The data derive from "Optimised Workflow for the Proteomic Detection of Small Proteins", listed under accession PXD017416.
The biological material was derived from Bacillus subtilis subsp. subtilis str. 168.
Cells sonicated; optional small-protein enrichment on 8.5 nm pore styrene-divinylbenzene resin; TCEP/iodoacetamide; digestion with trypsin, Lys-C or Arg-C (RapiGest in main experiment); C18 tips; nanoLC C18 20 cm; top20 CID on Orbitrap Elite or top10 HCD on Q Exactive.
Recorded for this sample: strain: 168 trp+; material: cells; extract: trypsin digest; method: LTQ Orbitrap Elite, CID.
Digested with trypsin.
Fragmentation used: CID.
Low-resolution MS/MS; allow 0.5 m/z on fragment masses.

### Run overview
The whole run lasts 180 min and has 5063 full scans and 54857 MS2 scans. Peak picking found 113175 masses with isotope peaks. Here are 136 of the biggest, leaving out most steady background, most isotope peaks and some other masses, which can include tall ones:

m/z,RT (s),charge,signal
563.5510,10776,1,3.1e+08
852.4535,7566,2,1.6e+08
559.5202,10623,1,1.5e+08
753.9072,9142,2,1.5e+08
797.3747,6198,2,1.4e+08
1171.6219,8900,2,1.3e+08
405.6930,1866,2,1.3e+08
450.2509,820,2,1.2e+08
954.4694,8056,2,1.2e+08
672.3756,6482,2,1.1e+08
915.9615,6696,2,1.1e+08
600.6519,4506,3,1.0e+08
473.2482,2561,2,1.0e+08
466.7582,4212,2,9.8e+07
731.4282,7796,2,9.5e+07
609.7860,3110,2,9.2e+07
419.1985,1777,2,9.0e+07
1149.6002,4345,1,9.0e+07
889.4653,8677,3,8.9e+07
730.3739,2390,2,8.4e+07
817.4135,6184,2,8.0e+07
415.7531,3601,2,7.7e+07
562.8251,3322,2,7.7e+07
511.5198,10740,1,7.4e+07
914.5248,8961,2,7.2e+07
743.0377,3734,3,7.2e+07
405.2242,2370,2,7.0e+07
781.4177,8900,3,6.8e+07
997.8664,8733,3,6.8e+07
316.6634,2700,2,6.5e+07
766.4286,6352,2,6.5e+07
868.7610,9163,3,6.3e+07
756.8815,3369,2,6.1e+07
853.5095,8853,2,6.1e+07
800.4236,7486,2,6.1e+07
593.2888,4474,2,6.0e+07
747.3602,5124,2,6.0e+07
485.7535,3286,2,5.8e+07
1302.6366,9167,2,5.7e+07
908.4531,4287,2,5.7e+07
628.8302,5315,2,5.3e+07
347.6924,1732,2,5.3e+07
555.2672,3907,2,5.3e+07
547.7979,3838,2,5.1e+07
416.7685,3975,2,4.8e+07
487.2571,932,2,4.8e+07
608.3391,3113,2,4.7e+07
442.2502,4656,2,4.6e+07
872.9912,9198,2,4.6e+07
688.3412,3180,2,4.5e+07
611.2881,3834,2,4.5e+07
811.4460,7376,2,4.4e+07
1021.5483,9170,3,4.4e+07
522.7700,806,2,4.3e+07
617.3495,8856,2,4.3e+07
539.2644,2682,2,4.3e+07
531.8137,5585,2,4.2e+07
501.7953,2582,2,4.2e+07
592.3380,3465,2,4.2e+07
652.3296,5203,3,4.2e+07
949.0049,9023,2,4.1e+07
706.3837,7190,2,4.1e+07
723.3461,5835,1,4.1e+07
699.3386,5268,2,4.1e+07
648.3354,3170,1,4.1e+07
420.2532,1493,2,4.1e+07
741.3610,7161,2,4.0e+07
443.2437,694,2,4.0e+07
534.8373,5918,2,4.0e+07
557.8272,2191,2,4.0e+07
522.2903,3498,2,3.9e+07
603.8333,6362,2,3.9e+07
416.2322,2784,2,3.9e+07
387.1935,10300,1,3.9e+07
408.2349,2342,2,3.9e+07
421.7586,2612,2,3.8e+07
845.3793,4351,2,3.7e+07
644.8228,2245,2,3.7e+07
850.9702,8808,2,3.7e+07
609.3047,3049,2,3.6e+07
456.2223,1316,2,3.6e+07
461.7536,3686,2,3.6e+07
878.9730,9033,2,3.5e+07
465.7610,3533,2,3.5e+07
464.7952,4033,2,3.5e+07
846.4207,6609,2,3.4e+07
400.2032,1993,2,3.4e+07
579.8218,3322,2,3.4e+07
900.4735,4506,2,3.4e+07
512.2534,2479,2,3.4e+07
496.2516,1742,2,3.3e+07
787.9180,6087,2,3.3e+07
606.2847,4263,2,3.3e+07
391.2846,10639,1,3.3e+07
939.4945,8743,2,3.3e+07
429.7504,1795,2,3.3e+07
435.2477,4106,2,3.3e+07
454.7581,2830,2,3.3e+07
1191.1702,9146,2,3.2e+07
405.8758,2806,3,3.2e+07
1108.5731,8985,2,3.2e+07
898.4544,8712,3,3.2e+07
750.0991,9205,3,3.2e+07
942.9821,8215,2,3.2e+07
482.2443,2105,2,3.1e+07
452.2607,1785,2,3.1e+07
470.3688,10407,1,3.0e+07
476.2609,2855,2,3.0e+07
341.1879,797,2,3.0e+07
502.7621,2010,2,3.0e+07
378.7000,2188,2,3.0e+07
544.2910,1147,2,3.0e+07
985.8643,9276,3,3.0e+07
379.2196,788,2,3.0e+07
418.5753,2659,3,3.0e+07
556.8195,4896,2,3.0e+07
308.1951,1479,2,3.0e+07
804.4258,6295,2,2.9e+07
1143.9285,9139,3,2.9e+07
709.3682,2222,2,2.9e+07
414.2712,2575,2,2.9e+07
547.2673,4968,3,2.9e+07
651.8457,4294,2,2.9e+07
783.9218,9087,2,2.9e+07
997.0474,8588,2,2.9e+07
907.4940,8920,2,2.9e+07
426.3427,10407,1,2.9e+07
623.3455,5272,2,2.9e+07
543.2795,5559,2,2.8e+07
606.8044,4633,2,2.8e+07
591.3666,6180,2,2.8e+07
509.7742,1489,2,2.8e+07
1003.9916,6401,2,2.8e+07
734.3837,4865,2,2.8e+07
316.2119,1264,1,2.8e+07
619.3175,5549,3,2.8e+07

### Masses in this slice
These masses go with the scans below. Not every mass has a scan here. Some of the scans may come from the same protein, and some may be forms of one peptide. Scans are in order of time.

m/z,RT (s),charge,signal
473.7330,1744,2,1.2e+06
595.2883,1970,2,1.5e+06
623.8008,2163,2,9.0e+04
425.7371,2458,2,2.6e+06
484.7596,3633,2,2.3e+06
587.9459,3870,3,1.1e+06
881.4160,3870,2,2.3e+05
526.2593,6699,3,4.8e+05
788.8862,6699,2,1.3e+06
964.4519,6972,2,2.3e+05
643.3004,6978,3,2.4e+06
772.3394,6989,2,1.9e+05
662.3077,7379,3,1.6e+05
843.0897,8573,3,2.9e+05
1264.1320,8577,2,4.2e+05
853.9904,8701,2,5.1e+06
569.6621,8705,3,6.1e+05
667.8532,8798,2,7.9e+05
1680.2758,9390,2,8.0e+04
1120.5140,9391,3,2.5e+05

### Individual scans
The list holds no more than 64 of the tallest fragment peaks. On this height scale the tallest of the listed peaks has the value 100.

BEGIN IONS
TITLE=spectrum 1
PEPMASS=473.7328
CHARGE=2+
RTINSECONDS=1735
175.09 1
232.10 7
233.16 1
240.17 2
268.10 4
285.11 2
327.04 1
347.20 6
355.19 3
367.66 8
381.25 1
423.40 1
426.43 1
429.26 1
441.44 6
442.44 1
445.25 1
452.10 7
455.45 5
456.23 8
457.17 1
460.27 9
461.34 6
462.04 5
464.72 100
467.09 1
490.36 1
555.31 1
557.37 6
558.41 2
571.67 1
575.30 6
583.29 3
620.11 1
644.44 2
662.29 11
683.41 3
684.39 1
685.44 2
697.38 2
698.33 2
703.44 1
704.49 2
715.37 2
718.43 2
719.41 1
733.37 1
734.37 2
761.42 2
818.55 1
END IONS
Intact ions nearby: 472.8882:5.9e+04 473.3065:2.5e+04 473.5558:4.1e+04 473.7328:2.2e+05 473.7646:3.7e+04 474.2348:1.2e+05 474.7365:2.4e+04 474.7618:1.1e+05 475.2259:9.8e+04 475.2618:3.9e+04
Possible sequences: {"QGVSDLDGR": "very high, 99%"}
Protein: Surfactin synthase subunit 3 (srfAC, Q08787)
Assigned peaks: [(232.10, "y2"), (268.10, "b3-17"), (285.11, "b3"), (347.20, "y3"), (355.19, "b4-17"), (460.27, "y4"), (464.72, "precursor-18^2+"), (557.37, "y5-18"), (558.41, "y5-18 13C"), (575.30, "y5"), (583.29, "b6-17"), (662.29, "y6"), (697.38, "b7-18"), (715.37, "b7"), (761.42, "y7")]

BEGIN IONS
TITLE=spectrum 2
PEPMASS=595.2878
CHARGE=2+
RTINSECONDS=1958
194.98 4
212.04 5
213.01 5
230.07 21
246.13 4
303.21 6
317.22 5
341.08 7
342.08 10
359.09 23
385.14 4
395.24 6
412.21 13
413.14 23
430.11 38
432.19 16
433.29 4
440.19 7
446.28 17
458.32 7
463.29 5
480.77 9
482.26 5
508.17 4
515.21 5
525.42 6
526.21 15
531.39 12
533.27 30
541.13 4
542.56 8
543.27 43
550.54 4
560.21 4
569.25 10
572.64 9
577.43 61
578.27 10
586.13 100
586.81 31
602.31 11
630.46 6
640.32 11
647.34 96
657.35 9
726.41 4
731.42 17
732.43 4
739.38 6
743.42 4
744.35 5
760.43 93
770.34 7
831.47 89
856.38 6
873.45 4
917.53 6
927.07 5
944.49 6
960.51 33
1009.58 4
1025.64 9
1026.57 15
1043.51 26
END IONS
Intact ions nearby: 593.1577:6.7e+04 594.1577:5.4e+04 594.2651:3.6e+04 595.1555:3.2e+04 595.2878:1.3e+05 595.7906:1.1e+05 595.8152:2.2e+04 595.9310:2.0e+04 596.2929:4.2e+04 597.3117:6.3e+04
Possible sequences: {"DNEALNSEAVK": "very high, 99%"}
Protein: Surfactin synthase subunit 3 (srfAC, Q08787)
Assigned peaks: [(212.04, "b2-18"), (213.01, "b2-17"), (230.07, "b2"), (246.13, "y2"), (317.22, "y3"), (341.08, "b3-18"), (342.08, "b3-17"), (359.09, "b3"), (412.21, "b4-18"), (413.14, "b4-17"), (430.11, "b4"), (446.28, "y4"), (480.77, "y9^2+"), (526.21, "b5-17"), (533.27, "y5"), (543.27, "b5"), (586.13, "precursor-18^2+"), (640.32, "b6-17"), (647.34, "y6"), (657.35, "b6"), (726.41, "b7-18"), (743.42, "y7-17"), (744.35, "b7"), (760.43, "y7"), (831.47, "y8"), (856.38, "b8-17"), (873.45, "b8"), (944.49, "b9"), (960.51, "y9"), (1043.51, "b10")]

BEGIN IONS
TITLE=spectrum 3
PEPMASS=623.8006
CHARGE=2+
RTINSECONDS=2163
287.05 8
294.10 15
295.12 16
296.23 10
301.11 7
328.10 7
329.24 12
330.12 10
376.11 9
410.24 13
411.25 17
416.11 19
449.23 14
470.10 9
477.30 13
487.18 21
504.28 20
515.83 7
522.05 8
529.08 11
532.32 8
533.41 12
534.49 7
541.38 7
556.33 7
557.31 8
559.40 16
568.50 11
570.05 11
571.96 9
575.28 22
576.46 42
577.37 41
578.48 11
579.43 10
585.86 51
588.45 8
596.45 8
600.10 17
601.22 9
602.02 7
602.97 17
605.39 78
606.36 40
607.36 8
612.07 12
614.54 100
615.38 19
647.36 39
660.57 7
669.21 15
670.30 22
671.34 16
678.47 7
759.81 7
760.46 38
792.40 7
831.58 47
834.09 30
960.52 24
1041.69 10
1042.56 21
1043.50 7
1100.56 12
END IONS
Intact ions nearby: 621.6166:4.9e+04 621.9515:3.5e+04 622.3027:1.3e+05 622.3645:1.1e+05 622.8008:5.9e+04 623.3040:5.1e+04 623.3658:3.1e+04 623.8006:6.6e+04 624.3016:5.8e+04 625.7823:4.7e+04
Compared with scan 2, this peptide measures about 57.03 Da heavier. Recurring here: that scan's y5, y6, y7, y8 and y9. Shifted by that mass: scan 2's b2 to 287.05, b3 to 416.11, b4 to 487.18, b10 to 1100.56.
Possible sequences: {"(cam)-DNEALNSEAVK": "low, 60%", "D(cam)NEALNSEAVK": "very low, 10%"}
The doubt is over which residue is modified.
Protein: Surfactin synthase subunit 3 (srfAC, Q08787), if the peptide is right
Assigned peaks (best match): [(287.05, "b2"), (416.11, "b3"), (470.10, "b4-17"), (487.18, "b4"), (533.41, "y5"), (614.54, "precursor-18^2+"), (647.36, "y6"), (760.46, "y7"), (831.58, "y8"), (960.52, "y9"), (1100.56, "b10")]

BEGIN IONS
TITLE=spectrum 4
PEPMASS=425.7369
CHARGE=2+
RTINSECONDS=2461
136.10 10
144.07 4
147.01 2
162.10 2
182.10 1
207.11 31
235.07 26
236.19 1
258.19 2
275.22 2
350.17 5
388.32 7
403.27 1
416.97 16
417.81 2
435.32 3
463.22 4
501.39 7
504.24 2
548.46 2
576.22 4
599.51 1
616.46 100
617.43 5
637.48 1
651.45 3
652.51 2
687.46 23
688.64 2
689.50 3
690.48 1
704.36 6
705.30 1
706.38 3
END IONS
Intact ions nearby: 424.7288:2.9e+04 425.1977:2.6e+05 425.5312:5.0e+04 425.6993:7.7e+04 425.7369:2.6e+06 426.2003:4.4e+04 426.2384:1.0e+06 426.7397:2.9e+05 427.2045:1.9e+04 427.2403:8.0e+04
Possible sequences: {"YADLIQK": "very high, 99%"}
Protein: Surfactin synthase subunit 3 (srfAC, Q08787)
Assigned peaks: [(207.11, "a2"), (235.07, "b2"), (275.22, "y2"), (350.17, "b3"), (388.32, "y3"), (416.97, "precursor-18^2+"), (435.32, "a4"), (463.22, "b4"), (501.39, "y4"), (576.22, "b5"), (616.46, "y5"), (617.43, "y5 13C"), (687.46, "y6"), (688.64, "y6 13C"), (704.36, "b6"), (705.30, "b6 13C")]

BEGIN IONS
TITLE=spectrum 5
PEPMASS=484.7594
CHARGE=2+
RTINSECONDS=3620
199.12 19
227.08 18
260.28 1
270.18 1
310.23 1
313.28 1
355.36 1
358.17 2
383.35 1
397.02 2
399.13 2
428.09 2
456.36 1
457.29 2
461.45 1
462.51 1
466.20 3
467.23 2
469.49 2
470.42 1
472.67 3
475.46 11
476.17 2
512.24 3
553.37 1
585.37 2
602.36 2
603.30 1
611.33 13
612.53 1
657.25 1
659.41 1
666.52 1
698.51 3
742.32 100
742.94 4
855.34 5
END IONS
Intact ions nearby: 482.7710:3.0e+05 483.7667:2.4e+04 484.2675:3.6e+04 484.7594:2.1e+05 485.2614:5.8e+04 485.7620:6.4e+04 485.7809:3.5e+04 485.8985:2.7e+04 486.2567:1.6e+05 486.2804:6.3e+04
Possible sequences: {"IIMVDSYK": "moderate, 75%", "LIMVDSYK": "very low, 20%"}
I/L variants: identical fragment masses.
Protein: Surfactin synthase subunit 3 (srfAC, Q08787)
Assigned peaks (best match): [(199.12, "a2"), (227.08, "b2"), (358.17, "b3"), (475.46, "precursor-18^2+"), (512.24, "y4"), (611.33, "y5"), (612.53, "y5 13C"), (742.32, "y6"), (855.34, "y7")]

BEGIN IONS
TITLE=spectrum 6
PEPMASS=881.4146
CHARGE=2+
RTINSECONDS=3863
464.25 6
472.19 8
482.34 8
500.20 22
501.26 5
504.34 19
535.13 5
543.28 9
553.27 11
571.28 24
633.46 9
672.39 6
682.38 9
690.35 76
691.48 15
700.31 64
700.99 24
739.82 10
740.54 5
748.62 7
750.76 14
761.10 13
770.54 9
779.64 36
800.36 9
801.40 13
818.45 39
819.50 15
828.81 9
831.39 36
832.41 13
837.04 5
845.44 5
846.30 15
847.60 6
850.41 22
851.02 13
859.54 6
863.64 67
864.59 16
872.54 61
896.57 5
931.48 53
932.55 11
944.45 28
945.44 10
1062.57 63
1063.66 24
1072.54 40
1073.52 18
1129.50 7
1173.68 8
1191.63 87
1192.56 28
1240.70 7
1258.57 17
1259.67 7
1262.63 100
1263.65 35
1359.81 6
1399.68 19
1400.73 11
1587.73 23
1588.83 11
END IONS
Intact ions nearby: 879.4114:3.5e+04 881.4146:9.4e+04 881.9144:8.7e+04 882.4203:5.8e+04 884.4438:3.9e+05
Possible sequences: {"GFGTHAEMLQGETLDR": "very high, 99%"}
Protein: Surfactin synthase subunit 3 (srfAC, Q08787)
Assigned peaks: [(472.19, "a5"), (482.34, "b5-18"), (500.20, "b5"), (501.26, "b5 13C"), (504.34, "y4"), (543.28, "a6"), (553.27, "b6-18"), (571.28, "b6"), (633.46, "y5"), (682.38, "b7-18"), (690.35, "y6"), (691.48, "y6 13C"), (700.31, "b7"), (770.54, "y14-18^2+"), (779.64, "y14^2+"), (800.36, "y7-18"), (801.40, "y7-17"), (818.45, "y7"), (819.50, "y7 13C"), (831.39, "b8"), (832.41, "b8 13C"), (872.54, "precursor-18^2+"), (931.48, "y8"), (932.55, "y8 13C"), (944.45, "b9"), (945.44, "b9 13C"), (1062.57, "y9"), (1063.66, "y9 13C"), (1072.54, "b10"), (1073.52, "b10 13C"), (1129.50, "b11"), (1191.63, "y10"), (1192.56, "y10 13C"), (1240.70, "b12-18"), (1258.57, "b12"), (1259.67, "b12 13C"), (1262.63, "y11"), (1263.65, "y11 13C"), (1359.81, "b13"), (1399.68, "y12"), (1400.73, "y12 13C"), (1587.73, "b15"), (1588.83, "b15 13C")]

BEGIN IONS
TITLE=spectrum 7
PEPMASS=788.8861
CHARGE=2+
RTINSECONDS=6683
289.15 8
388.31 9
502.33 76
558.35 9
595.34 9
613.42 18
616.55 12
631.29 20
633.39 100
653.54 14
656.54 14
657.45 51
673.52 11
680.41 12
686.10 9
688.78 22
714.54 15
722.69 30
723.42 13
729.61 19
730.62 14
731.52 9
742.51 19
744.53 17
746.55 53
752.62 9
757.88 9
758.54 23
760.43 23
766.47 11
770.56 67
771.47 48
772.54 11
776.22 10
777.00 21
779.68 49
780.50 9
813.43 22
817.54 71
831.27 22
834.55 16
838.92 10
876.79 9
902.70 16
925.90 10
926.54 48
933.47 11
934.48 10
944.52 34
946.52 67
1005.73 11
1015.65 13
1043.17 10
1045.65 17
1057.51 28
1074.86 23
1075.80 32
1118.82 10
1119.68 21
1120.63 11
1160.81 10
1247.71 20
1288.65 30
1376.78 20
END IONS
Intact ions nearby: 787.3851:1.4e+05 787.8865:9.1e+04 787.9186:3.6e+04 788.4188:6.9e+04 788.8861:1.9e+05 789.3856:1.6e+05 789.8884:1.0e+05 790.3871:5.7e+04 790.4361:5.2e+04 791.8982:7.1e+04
Possible sequences: {"TVESDVEALMNVNR": "very high, 99%"}
Protein: Surfactin synthase subunit 3 (srfAC, Q08787)
Assigned peaks: [(289.15, "y2"), (388.31, "y3"), (502.33, "y4"), (613.42, "b6-18"), (631.29, "b6"), (633.39, "y5"), (746.55, "y6"), (760.43, "b7"), (779.68, "precursor-18^2+"), (813.43, "b8-18"), (817.54, "y7"), (926.54, "b9-18"), (944.52, "b9"), (946.52, "y8"), (1045.65, "y9"), (1057.51, "b10-18"), (1247.71, "y11"), (1288.65, "b12"), (1376.78, "y12")]

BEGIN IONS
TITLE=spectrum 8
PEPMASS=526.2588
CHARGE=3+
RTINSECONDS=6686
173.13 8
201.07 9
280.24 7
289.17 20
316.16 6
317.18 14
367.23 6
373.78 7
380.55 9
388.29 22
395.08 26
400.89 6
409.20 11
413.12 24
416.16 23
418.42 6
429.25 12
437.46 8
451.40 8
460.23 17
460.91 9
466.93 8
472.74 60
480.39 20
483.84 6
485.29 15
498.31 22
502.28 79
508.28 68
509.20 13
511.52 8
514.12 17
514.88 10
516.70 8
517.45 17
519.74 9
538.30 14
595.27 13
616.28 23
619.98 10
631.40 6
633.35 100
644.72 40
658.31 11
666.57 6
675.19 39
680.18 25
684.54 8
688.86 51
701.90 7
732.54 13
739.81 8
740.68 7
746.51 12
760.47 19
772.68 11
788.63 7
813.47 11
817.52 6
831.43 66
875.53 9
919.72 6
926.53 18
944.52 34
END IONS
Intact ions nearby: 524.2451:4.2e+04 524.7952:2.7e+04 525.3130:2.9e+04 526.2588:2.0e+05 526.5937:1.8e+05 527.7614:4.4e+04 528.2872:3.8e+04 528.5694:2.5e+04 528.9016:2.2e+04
The same neutral mass as scan 7, in a different charge state and at about the same time. Recurring here: scan 7's b7, b9, y2, y3, y4, y5, y6 and y7.
Possible sequences: {"TVESDVEALMNVNR": "very high, 99%"}
Protein: Surfactin synthase subunit 3 (srfAC, Q08787)
Assigned peaks: [(173.13, "a2"), (201.07, "b2"), (289.17, "y2"), (317.18, "y5^2+"), (373.78, "y6^2+"), (388.29, "y3"), (409.20, "y7^2+"), (416.16, "b8^2+"), (472.74, "b9^2+"), (485.29, "y4-17"), (502.28, "y4"), (538.30, "b10^2+"), (595.27, "b11^2+"), (631.40, "b6"), (633.35, "y5"), (644.72, "b12^2+"), (688.86, "y12^2+"), (701.90, "b13^2+"), (746.51, "y6"), (760.47, "b7"), (817.52, "y7"), (831.43, "b8"), (926.53, "b9-18"), (944.52, "b9")]

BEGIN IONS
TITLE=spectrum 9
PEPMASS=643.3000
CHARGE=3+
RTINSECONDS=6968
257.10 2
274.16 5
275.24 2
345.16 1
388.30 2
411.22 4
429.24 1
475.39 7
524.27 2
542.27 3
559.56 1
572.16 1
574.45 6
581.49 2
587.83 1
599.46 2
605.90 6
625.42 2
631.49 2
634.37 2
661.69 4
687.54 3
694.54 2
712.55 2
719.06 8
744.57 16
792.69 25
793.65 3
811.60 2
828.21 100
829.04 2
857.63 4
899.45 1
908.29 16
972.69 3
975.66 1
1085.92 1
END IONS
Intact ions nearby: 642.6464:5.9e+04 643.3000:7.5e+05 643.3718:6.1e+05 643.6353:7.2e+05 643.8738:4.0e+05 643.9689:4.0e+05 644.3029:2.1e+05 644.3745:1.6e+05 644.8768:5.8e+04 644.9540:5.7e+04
Possible sequences: {"LC(cam)AFDFIEEEDRLDR": "very high, 99%"}
Protein: Surfactin synthase subunit 3 (srfAC, Q08787)
Assigned peaks: [(274.16, "b2"), (542.27, "y4-17"), (605.90, "y14^3+"), (661.69, "y10^2+"), (719.06, "y11^2+"), (792.69, "y12^2+"), (828.21, "y13^2+"), (908.29, "y14^2+")]

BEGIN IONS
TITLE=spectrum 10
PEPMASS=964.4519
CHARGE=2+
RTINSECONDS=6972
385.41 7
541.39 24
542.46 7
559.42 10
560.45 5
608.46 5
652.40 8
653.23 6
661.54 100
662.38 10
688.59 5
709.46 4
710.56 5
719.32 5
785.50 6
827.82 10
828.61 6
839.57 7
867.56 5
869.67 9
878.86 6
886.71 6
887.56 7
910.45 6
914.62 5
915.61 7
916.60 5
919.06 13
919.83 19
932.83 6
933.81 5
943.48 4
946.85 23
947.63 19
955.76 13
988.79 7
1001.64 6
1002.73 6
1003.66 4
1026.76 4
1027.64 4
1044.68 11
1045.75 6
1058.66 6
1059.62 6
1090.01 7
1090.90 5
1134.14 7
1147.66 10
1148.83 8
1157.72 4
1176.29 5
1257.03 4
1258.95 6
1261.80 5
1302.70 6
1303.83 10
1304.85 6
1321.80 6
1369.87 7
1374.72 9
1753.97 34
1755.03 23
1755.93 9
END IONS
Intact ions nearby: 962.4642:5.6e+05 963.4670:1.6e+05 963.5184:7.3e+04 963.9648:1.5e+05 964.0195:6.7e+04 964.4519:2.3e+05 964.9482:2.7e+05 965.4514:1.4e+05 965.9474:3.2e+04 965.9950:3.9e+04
Possible sequences: {"LC(cam)AFDFIEEEDRLDR": "high, 90%"}
Protein: Surfactin synthase subunit 3 (srfAC, Q08787)
Assigned peaks: [(385.41, "y3-18"), (541.39, "y4-18"), (559.42, "y4"), (652.40, "y10-18^2+"), (661.54, "y10^2+"), (785.50, "y6-18"), (839.57, "a7"), (867.56, "b7"), (914.62, "y7-18"), (915.61, "y7-17"), (916.60, "y7-17 13C"), (955.76, "precursor-18^2+"), (1044.68, "y8-17"), (1045.75, "y8-17 13C"), (1157.72, "y9-17"), (1303.83, "y10-18"), (1321.80, "y10"), (1369.87, "b11"), (1753.97, "b14"), (1755.03, "b14 13C")]

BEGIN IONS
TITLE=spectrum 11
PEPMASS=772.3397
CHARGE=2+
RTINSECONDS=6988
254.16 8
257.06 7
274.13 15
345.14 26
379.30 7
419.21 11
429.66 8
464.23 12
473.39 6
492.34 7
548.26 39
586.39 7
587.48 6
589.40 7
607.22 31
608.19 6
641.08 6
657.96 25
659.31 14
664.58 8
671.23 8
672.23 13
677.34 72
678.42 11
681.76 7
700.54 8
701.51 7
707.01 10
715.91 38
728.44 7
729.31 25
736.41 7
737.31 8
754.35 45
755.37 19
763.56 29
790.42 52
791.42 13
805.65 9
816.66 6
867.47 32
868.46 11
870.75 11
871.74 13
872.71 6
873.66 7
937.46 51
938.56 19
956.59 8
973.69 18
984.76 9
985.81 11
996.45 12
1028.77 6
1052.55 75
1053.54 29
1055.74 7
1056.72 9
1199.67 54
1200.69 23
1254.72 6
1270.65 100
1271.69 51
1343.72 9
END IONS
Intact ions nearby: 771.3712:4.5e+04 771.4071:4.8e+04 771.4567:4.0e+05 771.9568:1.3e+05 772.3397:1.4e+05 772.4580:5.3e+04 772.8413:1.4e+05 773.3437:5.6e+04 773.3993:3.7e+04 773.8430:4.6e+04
Possible sequences: {"LC(cam)AFDFIEEEDR": "very high, 99%"}
Protein: Surfactin synthase subunit 3 (srfAC, Q08787)
Assigned peaks: [(274.13, "b2"), (345.14, "b3"), (419.21, "y3"), (464.23, "a4"), (492.34, "b4"), (548.26, "y4"), (589.40, "b5-18"), (607.22, "b5"), (608.19, "b5 13C"), (659.31, "y5-18"), (677.34, "y5"), (678.42, "y5 13C"), (707.01, "y11-18^2+"), (715.91, "y11^2+"), (736.41, "b6-18"), (754.35, "b6"), (755.37, "b6 13C"), (763.56, "precursor-18^2+"), (790.42, "y6"), (791.42, "y6 13C"), (867.47, "b7"), (868.46, "b7 13C"), (937.46, "y7"), (938.56, "y7 13C"), (996.45, "b8"), (1052.55, "y8"), (1053.54, "y8 13C"), (1199.67, "y9"), (1200.69, "y9 13C"), (1254.72, "b10"), (1270.65, "y10"), (1271.69, "y10 13C")]

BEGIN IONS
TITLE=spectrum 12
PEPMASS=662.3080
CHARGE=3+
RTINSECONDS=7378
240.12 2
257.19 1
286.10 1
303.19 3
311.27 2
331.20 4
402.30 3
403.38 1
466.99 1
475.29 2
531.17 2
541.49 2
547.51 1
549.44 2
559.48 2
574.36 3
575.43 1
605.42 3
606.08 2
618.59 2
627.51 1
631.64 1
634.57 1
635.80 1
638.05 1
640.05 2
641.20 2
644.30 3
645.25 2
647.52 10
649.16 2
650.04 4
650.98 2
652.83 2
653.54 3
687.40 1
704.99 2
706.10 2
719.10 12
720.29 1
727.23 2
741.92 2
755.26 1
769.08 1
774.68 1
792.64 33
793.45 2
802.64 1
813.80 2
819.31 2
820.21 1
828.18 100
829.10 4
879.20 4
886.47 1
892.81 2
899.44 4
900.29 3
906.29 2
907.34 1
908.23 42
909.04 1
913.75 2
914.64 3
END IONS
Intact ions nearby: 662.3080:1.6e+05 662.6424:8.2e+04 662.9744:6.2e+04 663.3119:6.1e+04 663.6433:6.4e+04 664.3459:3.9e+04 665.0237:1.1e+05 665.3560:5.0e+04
Relative to scan 9, the neutral mass is about 57.02 Da heavier. Recurring here: that scan's y11^2+, y12^2+, y13^2+ and y14^2+. Shifted by that mass: that scan's b2 to 331.20.
Possible sequences: {"(cam)-LC(cam)AFDFIEEEDRLDR": "moderate, 80%"}
Protein: Surfactin synthase subunit 3 (srfAC, Q08787), if the peptide is right
Assigned peaks: [(303.19, "a2"), (331.20, "b2"), (647.52, "b10-18^2+"), (719.10, "y11^2+"), (792.64, "y12^2+"), (828.18, "y13^2+"), (908.23, "y14^2+")]

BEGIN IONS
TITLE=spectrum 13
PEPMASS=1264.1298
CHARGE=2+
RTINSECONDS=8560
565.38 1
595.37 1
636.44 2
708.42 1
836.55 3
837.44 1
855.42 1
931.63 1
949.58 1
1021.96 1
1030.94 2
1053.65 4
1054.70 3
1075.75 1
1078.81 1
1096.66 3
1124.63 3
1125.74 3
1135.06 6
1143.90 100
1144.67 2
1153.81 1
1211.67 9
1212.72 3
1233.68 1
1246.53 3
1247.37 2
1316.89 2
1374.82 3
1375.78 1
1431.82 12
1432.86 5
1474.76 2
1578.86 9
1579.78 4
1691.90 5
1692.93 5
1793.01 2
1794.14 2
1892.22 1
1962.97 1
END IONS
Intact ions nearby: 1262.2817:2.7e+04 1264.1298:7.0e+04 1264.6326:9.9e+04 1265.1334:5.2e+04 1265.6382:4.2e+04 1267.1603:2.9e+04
Possible sequences: {"LQPEGPLTLFGYSAGC(cam)SLAFEAAK": "very high, 99%"}
Protein: Surfactin synthase subunit 3 (srfAC, Q08787)
Assigned peaks: [(565.38, "y5"), (636.44, "y6"), (931.63, "b9-18"), (949.58, "b9"), (1053.65, "y10"), (1054.70, "y10 13C"), (1096.66, "b10"), (1124.63, "y11"), (1125.74, "a11"), (1143.90, "y22^2+"), (1211.67, "y12"), (1212.72, "y12 13C"), (1374.82, "y13"), (1431.82, "y14"), (1432.86, "y14 13C"), (1578.86, "y15"), (1579.78, "y15 13C"), (1793.01, "y17"), (1794.14, "y17 13C")]

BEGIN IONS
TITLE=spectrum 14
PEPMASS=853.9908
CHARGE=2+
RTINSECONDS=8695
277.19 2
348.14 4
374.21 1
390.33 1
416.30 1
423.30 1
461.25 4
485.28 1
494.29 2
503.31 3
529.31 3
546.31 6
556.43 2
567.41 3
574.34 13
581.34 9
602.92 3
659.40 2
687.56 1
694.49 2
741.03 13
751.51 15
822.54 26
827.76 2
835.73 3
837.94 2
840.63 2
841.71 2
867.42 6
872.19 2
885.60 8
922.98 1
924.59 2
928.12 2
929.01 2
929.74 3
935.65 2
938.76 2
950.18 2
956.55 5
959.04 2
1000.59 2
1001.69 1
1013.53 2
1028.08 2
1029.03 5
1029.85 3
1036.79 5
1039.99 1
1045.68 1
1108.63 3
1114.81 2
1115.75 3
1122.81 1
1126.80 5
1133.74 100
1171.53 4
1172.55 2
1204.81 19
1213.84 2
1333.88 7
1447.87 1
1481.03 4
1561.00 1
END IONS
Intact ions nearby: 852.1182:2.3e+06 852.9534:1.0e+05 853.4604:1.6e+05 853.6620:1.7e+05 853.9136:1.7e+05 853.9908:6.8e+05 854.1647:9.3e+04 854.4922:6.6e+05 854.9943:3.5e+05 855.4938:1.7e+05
Possible sequences: {"LLFEAPTIAGISAYLK": "very high, 99%"}
Protein: Surfactin synthase subunit 3 (srfAC, Q08787)
Assigned peaks: [(494.29, "y4"), (503.31, "b4"), (546.31, "a5"), (567.41, "y11^2+"), (574.34, "b5"), (581.34, "y5"), (602.92, "y12^2+"), (741.03, "y14^2+"), (751.51, "y7"), (822.54, "y8"), (867.42, "b8-18"), (885.60, "b8"), (956.55, "b9"), (1036.79, "y10"), (1108.63, "b11-18"), (1115.75, "y11-18"), (1126.80, "b11"), (1133.74, "y11"), (1204.81, "y12"), (1333.88, "y13"), (1481.03, "y14")]

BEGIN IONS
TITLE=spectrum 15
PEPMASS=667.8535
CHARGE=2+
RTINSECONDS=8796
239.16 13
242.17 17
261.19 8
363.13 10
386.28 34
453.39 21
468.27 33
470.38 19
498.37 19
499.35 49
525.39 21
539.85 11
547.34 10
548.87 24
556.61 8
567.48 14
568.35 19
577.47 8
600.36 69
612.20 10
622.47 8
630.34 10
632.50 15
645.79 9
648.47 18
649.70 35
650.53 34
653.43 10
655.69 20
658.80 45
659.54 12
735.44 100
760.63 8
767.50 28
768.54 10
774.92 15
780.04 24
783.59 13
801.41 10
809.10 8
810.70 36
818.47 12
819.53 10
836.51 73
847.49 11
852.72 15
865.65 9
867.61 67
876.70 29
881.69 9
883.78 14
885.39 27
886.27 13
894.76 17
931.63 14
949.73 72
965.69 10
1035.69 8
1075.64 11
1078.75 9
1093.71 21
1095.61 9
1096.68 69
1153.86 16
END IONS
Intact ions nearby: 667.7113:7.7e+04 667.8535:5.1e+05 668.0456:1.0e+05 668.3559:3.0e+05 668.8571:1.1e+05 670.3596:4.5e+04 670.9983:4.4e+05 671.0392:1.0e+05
Relative to scan 13, the neutral mass is about 1192.55 Da lighter. Recurring here: that scan's b9 and b10. Shifted by that mass: scan 13's y14 to 239.16 (y2 here), y15 to 386.28 (y3 here), y17 to 600.36 (y5 here).
Possible sequences: {"LQPEGPLTLFGY": "very high, 99%"}
Protein: Surfactin synthase subunit 3 (srfAC, Q08787)
Assigned peaks: [(239.16, "y2"), (242.17, "b2"), (386.28, "y3"), (468.27, "b4"), (499.35, "y4"), (525.39, "b5"), (600.36, "y5"), (622.47, "b6"), (658.80, "precursor-18^2+"), (735.44, "b7"), (810.70, "y7"), (818.47, "b8-18"), (836.51, "b8"), (867.61, "y8"), (931.63, "b9-18"), (949.73, "b9"), (1075.64, "y10-18"), (1078.75, "b10-18"), (1093.71, "y10"), (1096.68, "b10"), (1153.86, "b11")]

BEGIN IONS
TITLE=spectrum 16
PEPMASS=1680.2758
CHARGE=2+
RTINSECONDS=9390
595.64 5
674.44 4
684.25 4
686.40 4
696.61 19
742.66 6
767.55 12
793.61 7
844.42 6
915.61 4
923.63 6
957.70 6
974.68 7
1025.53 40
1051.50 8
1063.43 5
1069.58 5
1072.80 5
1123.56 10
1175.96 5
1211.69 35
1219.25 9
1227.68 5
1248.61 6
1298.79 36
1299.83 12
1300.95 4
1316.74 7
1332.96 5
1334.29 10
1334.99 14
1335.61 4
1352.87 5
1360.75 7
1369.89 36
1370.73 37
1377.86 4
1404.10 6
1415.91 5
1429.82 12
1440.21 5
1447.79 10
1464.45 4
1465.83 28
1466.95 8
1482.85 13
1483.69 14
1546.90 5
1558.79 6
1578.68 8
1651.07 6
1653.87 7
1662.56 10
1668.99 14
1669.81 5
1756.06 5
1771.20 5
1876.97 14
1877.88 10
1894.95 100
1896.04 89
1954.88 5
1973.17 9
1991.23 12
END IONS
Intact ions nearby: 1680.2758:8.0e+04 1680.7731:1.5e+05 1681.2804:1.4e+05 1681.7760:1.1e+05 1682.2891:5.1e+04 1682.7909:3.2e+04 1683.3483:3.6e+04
Possible sequences: {"ADIDLLTSGADFDMPEWLASWEEATTGVYR": "very high, 99%"}
Protein: Surfactin synthase subunit 3 (srfAC, Q08787)
Assigned peaks: [(595.64, "y5"), (696.61, "y6"), (742.66, "b7"), (767.55, "y7"), (957.70, "b10"), (1025.53, "y9"), (1072.80, "b11"), (1211.69, "y10"), (1298.79, "y11"), (1299.83, "y11 13C"), (1316.74, "b13-18"), (1334.99, "b13"), (1352.87, "y12-17"), (1369.89, "y12"), (1370.73, "y12 13C"), (1447.79, "b14-18"), (1465.83, "b14"), (1466.95, "b14 13C"), (1482.85, "y13"), (1483.69, "y13 13C"), (1651.07, "y14-18"), (1668.99, "y14"), (1669.81, "y14 13C"), (1876.97, "y16-18"), (1894.95, "y16"), (1896.04, "y16 13C"), (1973.17, "b18-18"), (1991.23, "b18")]

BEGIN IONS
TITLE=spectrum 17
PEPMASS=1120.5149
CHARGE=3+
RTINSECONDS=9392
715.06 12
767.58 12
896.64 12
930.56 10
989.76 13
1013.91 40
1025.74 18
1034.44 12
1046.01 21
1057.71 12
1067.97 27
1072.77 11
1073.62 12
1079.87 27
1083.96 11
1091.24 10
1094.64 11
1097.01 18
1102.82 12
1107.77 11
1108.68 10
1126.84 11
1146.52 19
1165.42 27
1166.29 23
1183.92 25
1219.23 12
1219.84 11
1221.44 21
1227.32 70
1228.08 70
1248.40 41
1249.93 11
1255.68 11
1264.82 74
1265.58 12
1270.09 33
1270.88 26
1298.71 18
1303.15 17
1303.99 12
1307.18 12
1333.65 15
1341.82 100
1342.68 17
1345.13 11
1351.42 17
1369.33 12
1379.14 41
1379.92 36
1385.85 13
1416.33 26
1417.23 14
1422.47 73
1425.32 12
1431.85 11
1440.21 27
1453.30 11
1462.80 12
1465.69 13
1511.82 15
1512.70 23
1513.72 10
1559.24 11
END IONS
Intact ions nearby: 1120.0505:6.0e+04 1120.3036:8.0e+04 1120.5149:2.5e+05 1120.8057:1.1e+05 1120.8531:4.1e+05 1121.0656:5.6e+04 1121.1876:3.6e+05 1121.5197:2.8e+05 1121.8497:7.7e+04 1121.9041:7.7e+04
Same neutral mass as scan 16, at another charge and at about the same time. Recurring here: that scan's b14, y7 and y11.
Possible sequences: {"ADIDLLTSGADFDMPEWLASWEEATTGVYR": "high, 90%"}
Protein: Surfactin synthase subunit 3 (srfAC, Q08787)
Assigned peaks: [(767.58, "y7"), (896.64, "y8"), (1013.91, "y17^2+"), (1298.71, "y11"), (1453.30, "b27-18^2+"), (1465.69, "b14"), (1511.82, "b28^2+")]

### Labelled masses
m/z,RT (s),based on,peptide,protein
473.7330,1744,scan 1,QGVSDLDGR,srfAC
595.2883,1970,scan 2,DNEALNSEAVK,srfAC
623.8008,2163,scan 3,(cam)-DNEALNSEAVK (uncertain),"srfAC, if the peptide is right"
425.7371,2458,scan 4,YADLIQK,srfAC
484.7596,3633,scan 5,IIMVDSYK (I or L uncertain),srfAC
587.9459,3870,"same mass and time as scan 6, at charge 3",GFGTHAEMLQGETLDR,srfAC
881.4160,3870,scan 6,GFGTHAEMLQGETLDR,srfAC
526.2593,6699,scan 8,TVESDVEALMNVNR,srfAC
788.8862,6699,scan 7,TVESDVEALMNVNR,srfAC
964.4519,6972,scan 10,LC(cam)AFDFIEEEDRLDR,srfAC
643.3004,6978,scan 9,LC(cam)AFDFIEEEDRLDR,srfAC
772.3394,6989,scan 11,LC(cam)AFDFIEEEDR,srfAC
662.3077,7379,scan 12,(cam)-LC(cam)AFDFIEEEDRLDR (uncertain),"srfAC, if the peptide is right"
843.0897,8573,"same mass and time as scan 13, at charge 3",LQPEGPLTLFGYSAGC(cam)SLAFEAAK,srfAC
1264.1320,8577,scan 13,LQPEGPLTLFGYSAGC(cam)SLAFEAAK,srfAC
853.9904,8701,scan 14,LLFEAPTIAGISAYLK,srfAC
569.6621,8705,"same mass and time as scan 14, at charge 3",LLFEAPTIAGISAYLK,srfAC
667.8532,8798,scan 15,LQPEGPLTLFGY,srfAC
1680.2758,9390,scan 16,ADIDLLTSGADFDMPEWLASWEEATTGVYR,srfAC
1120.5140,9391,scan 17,ADIDLLTSGADFDMPEWLASWEEATTGVYR,srfAC

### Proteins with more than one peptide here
- Scans 1, 2, 4, 5, 6, 7, 8, 9, 10, 11, 13, 14, 15, 16 and 17: 12 peptides of Surfactin synthase subunit 3 (srfAC, Q08787). These scans cover residues 1025-1040, 1086-1131, 1143-1150, 1152-1185, 1210-1239 and 1243-1258 of its 1275 residues. Scans 3 and 12 may belong here too.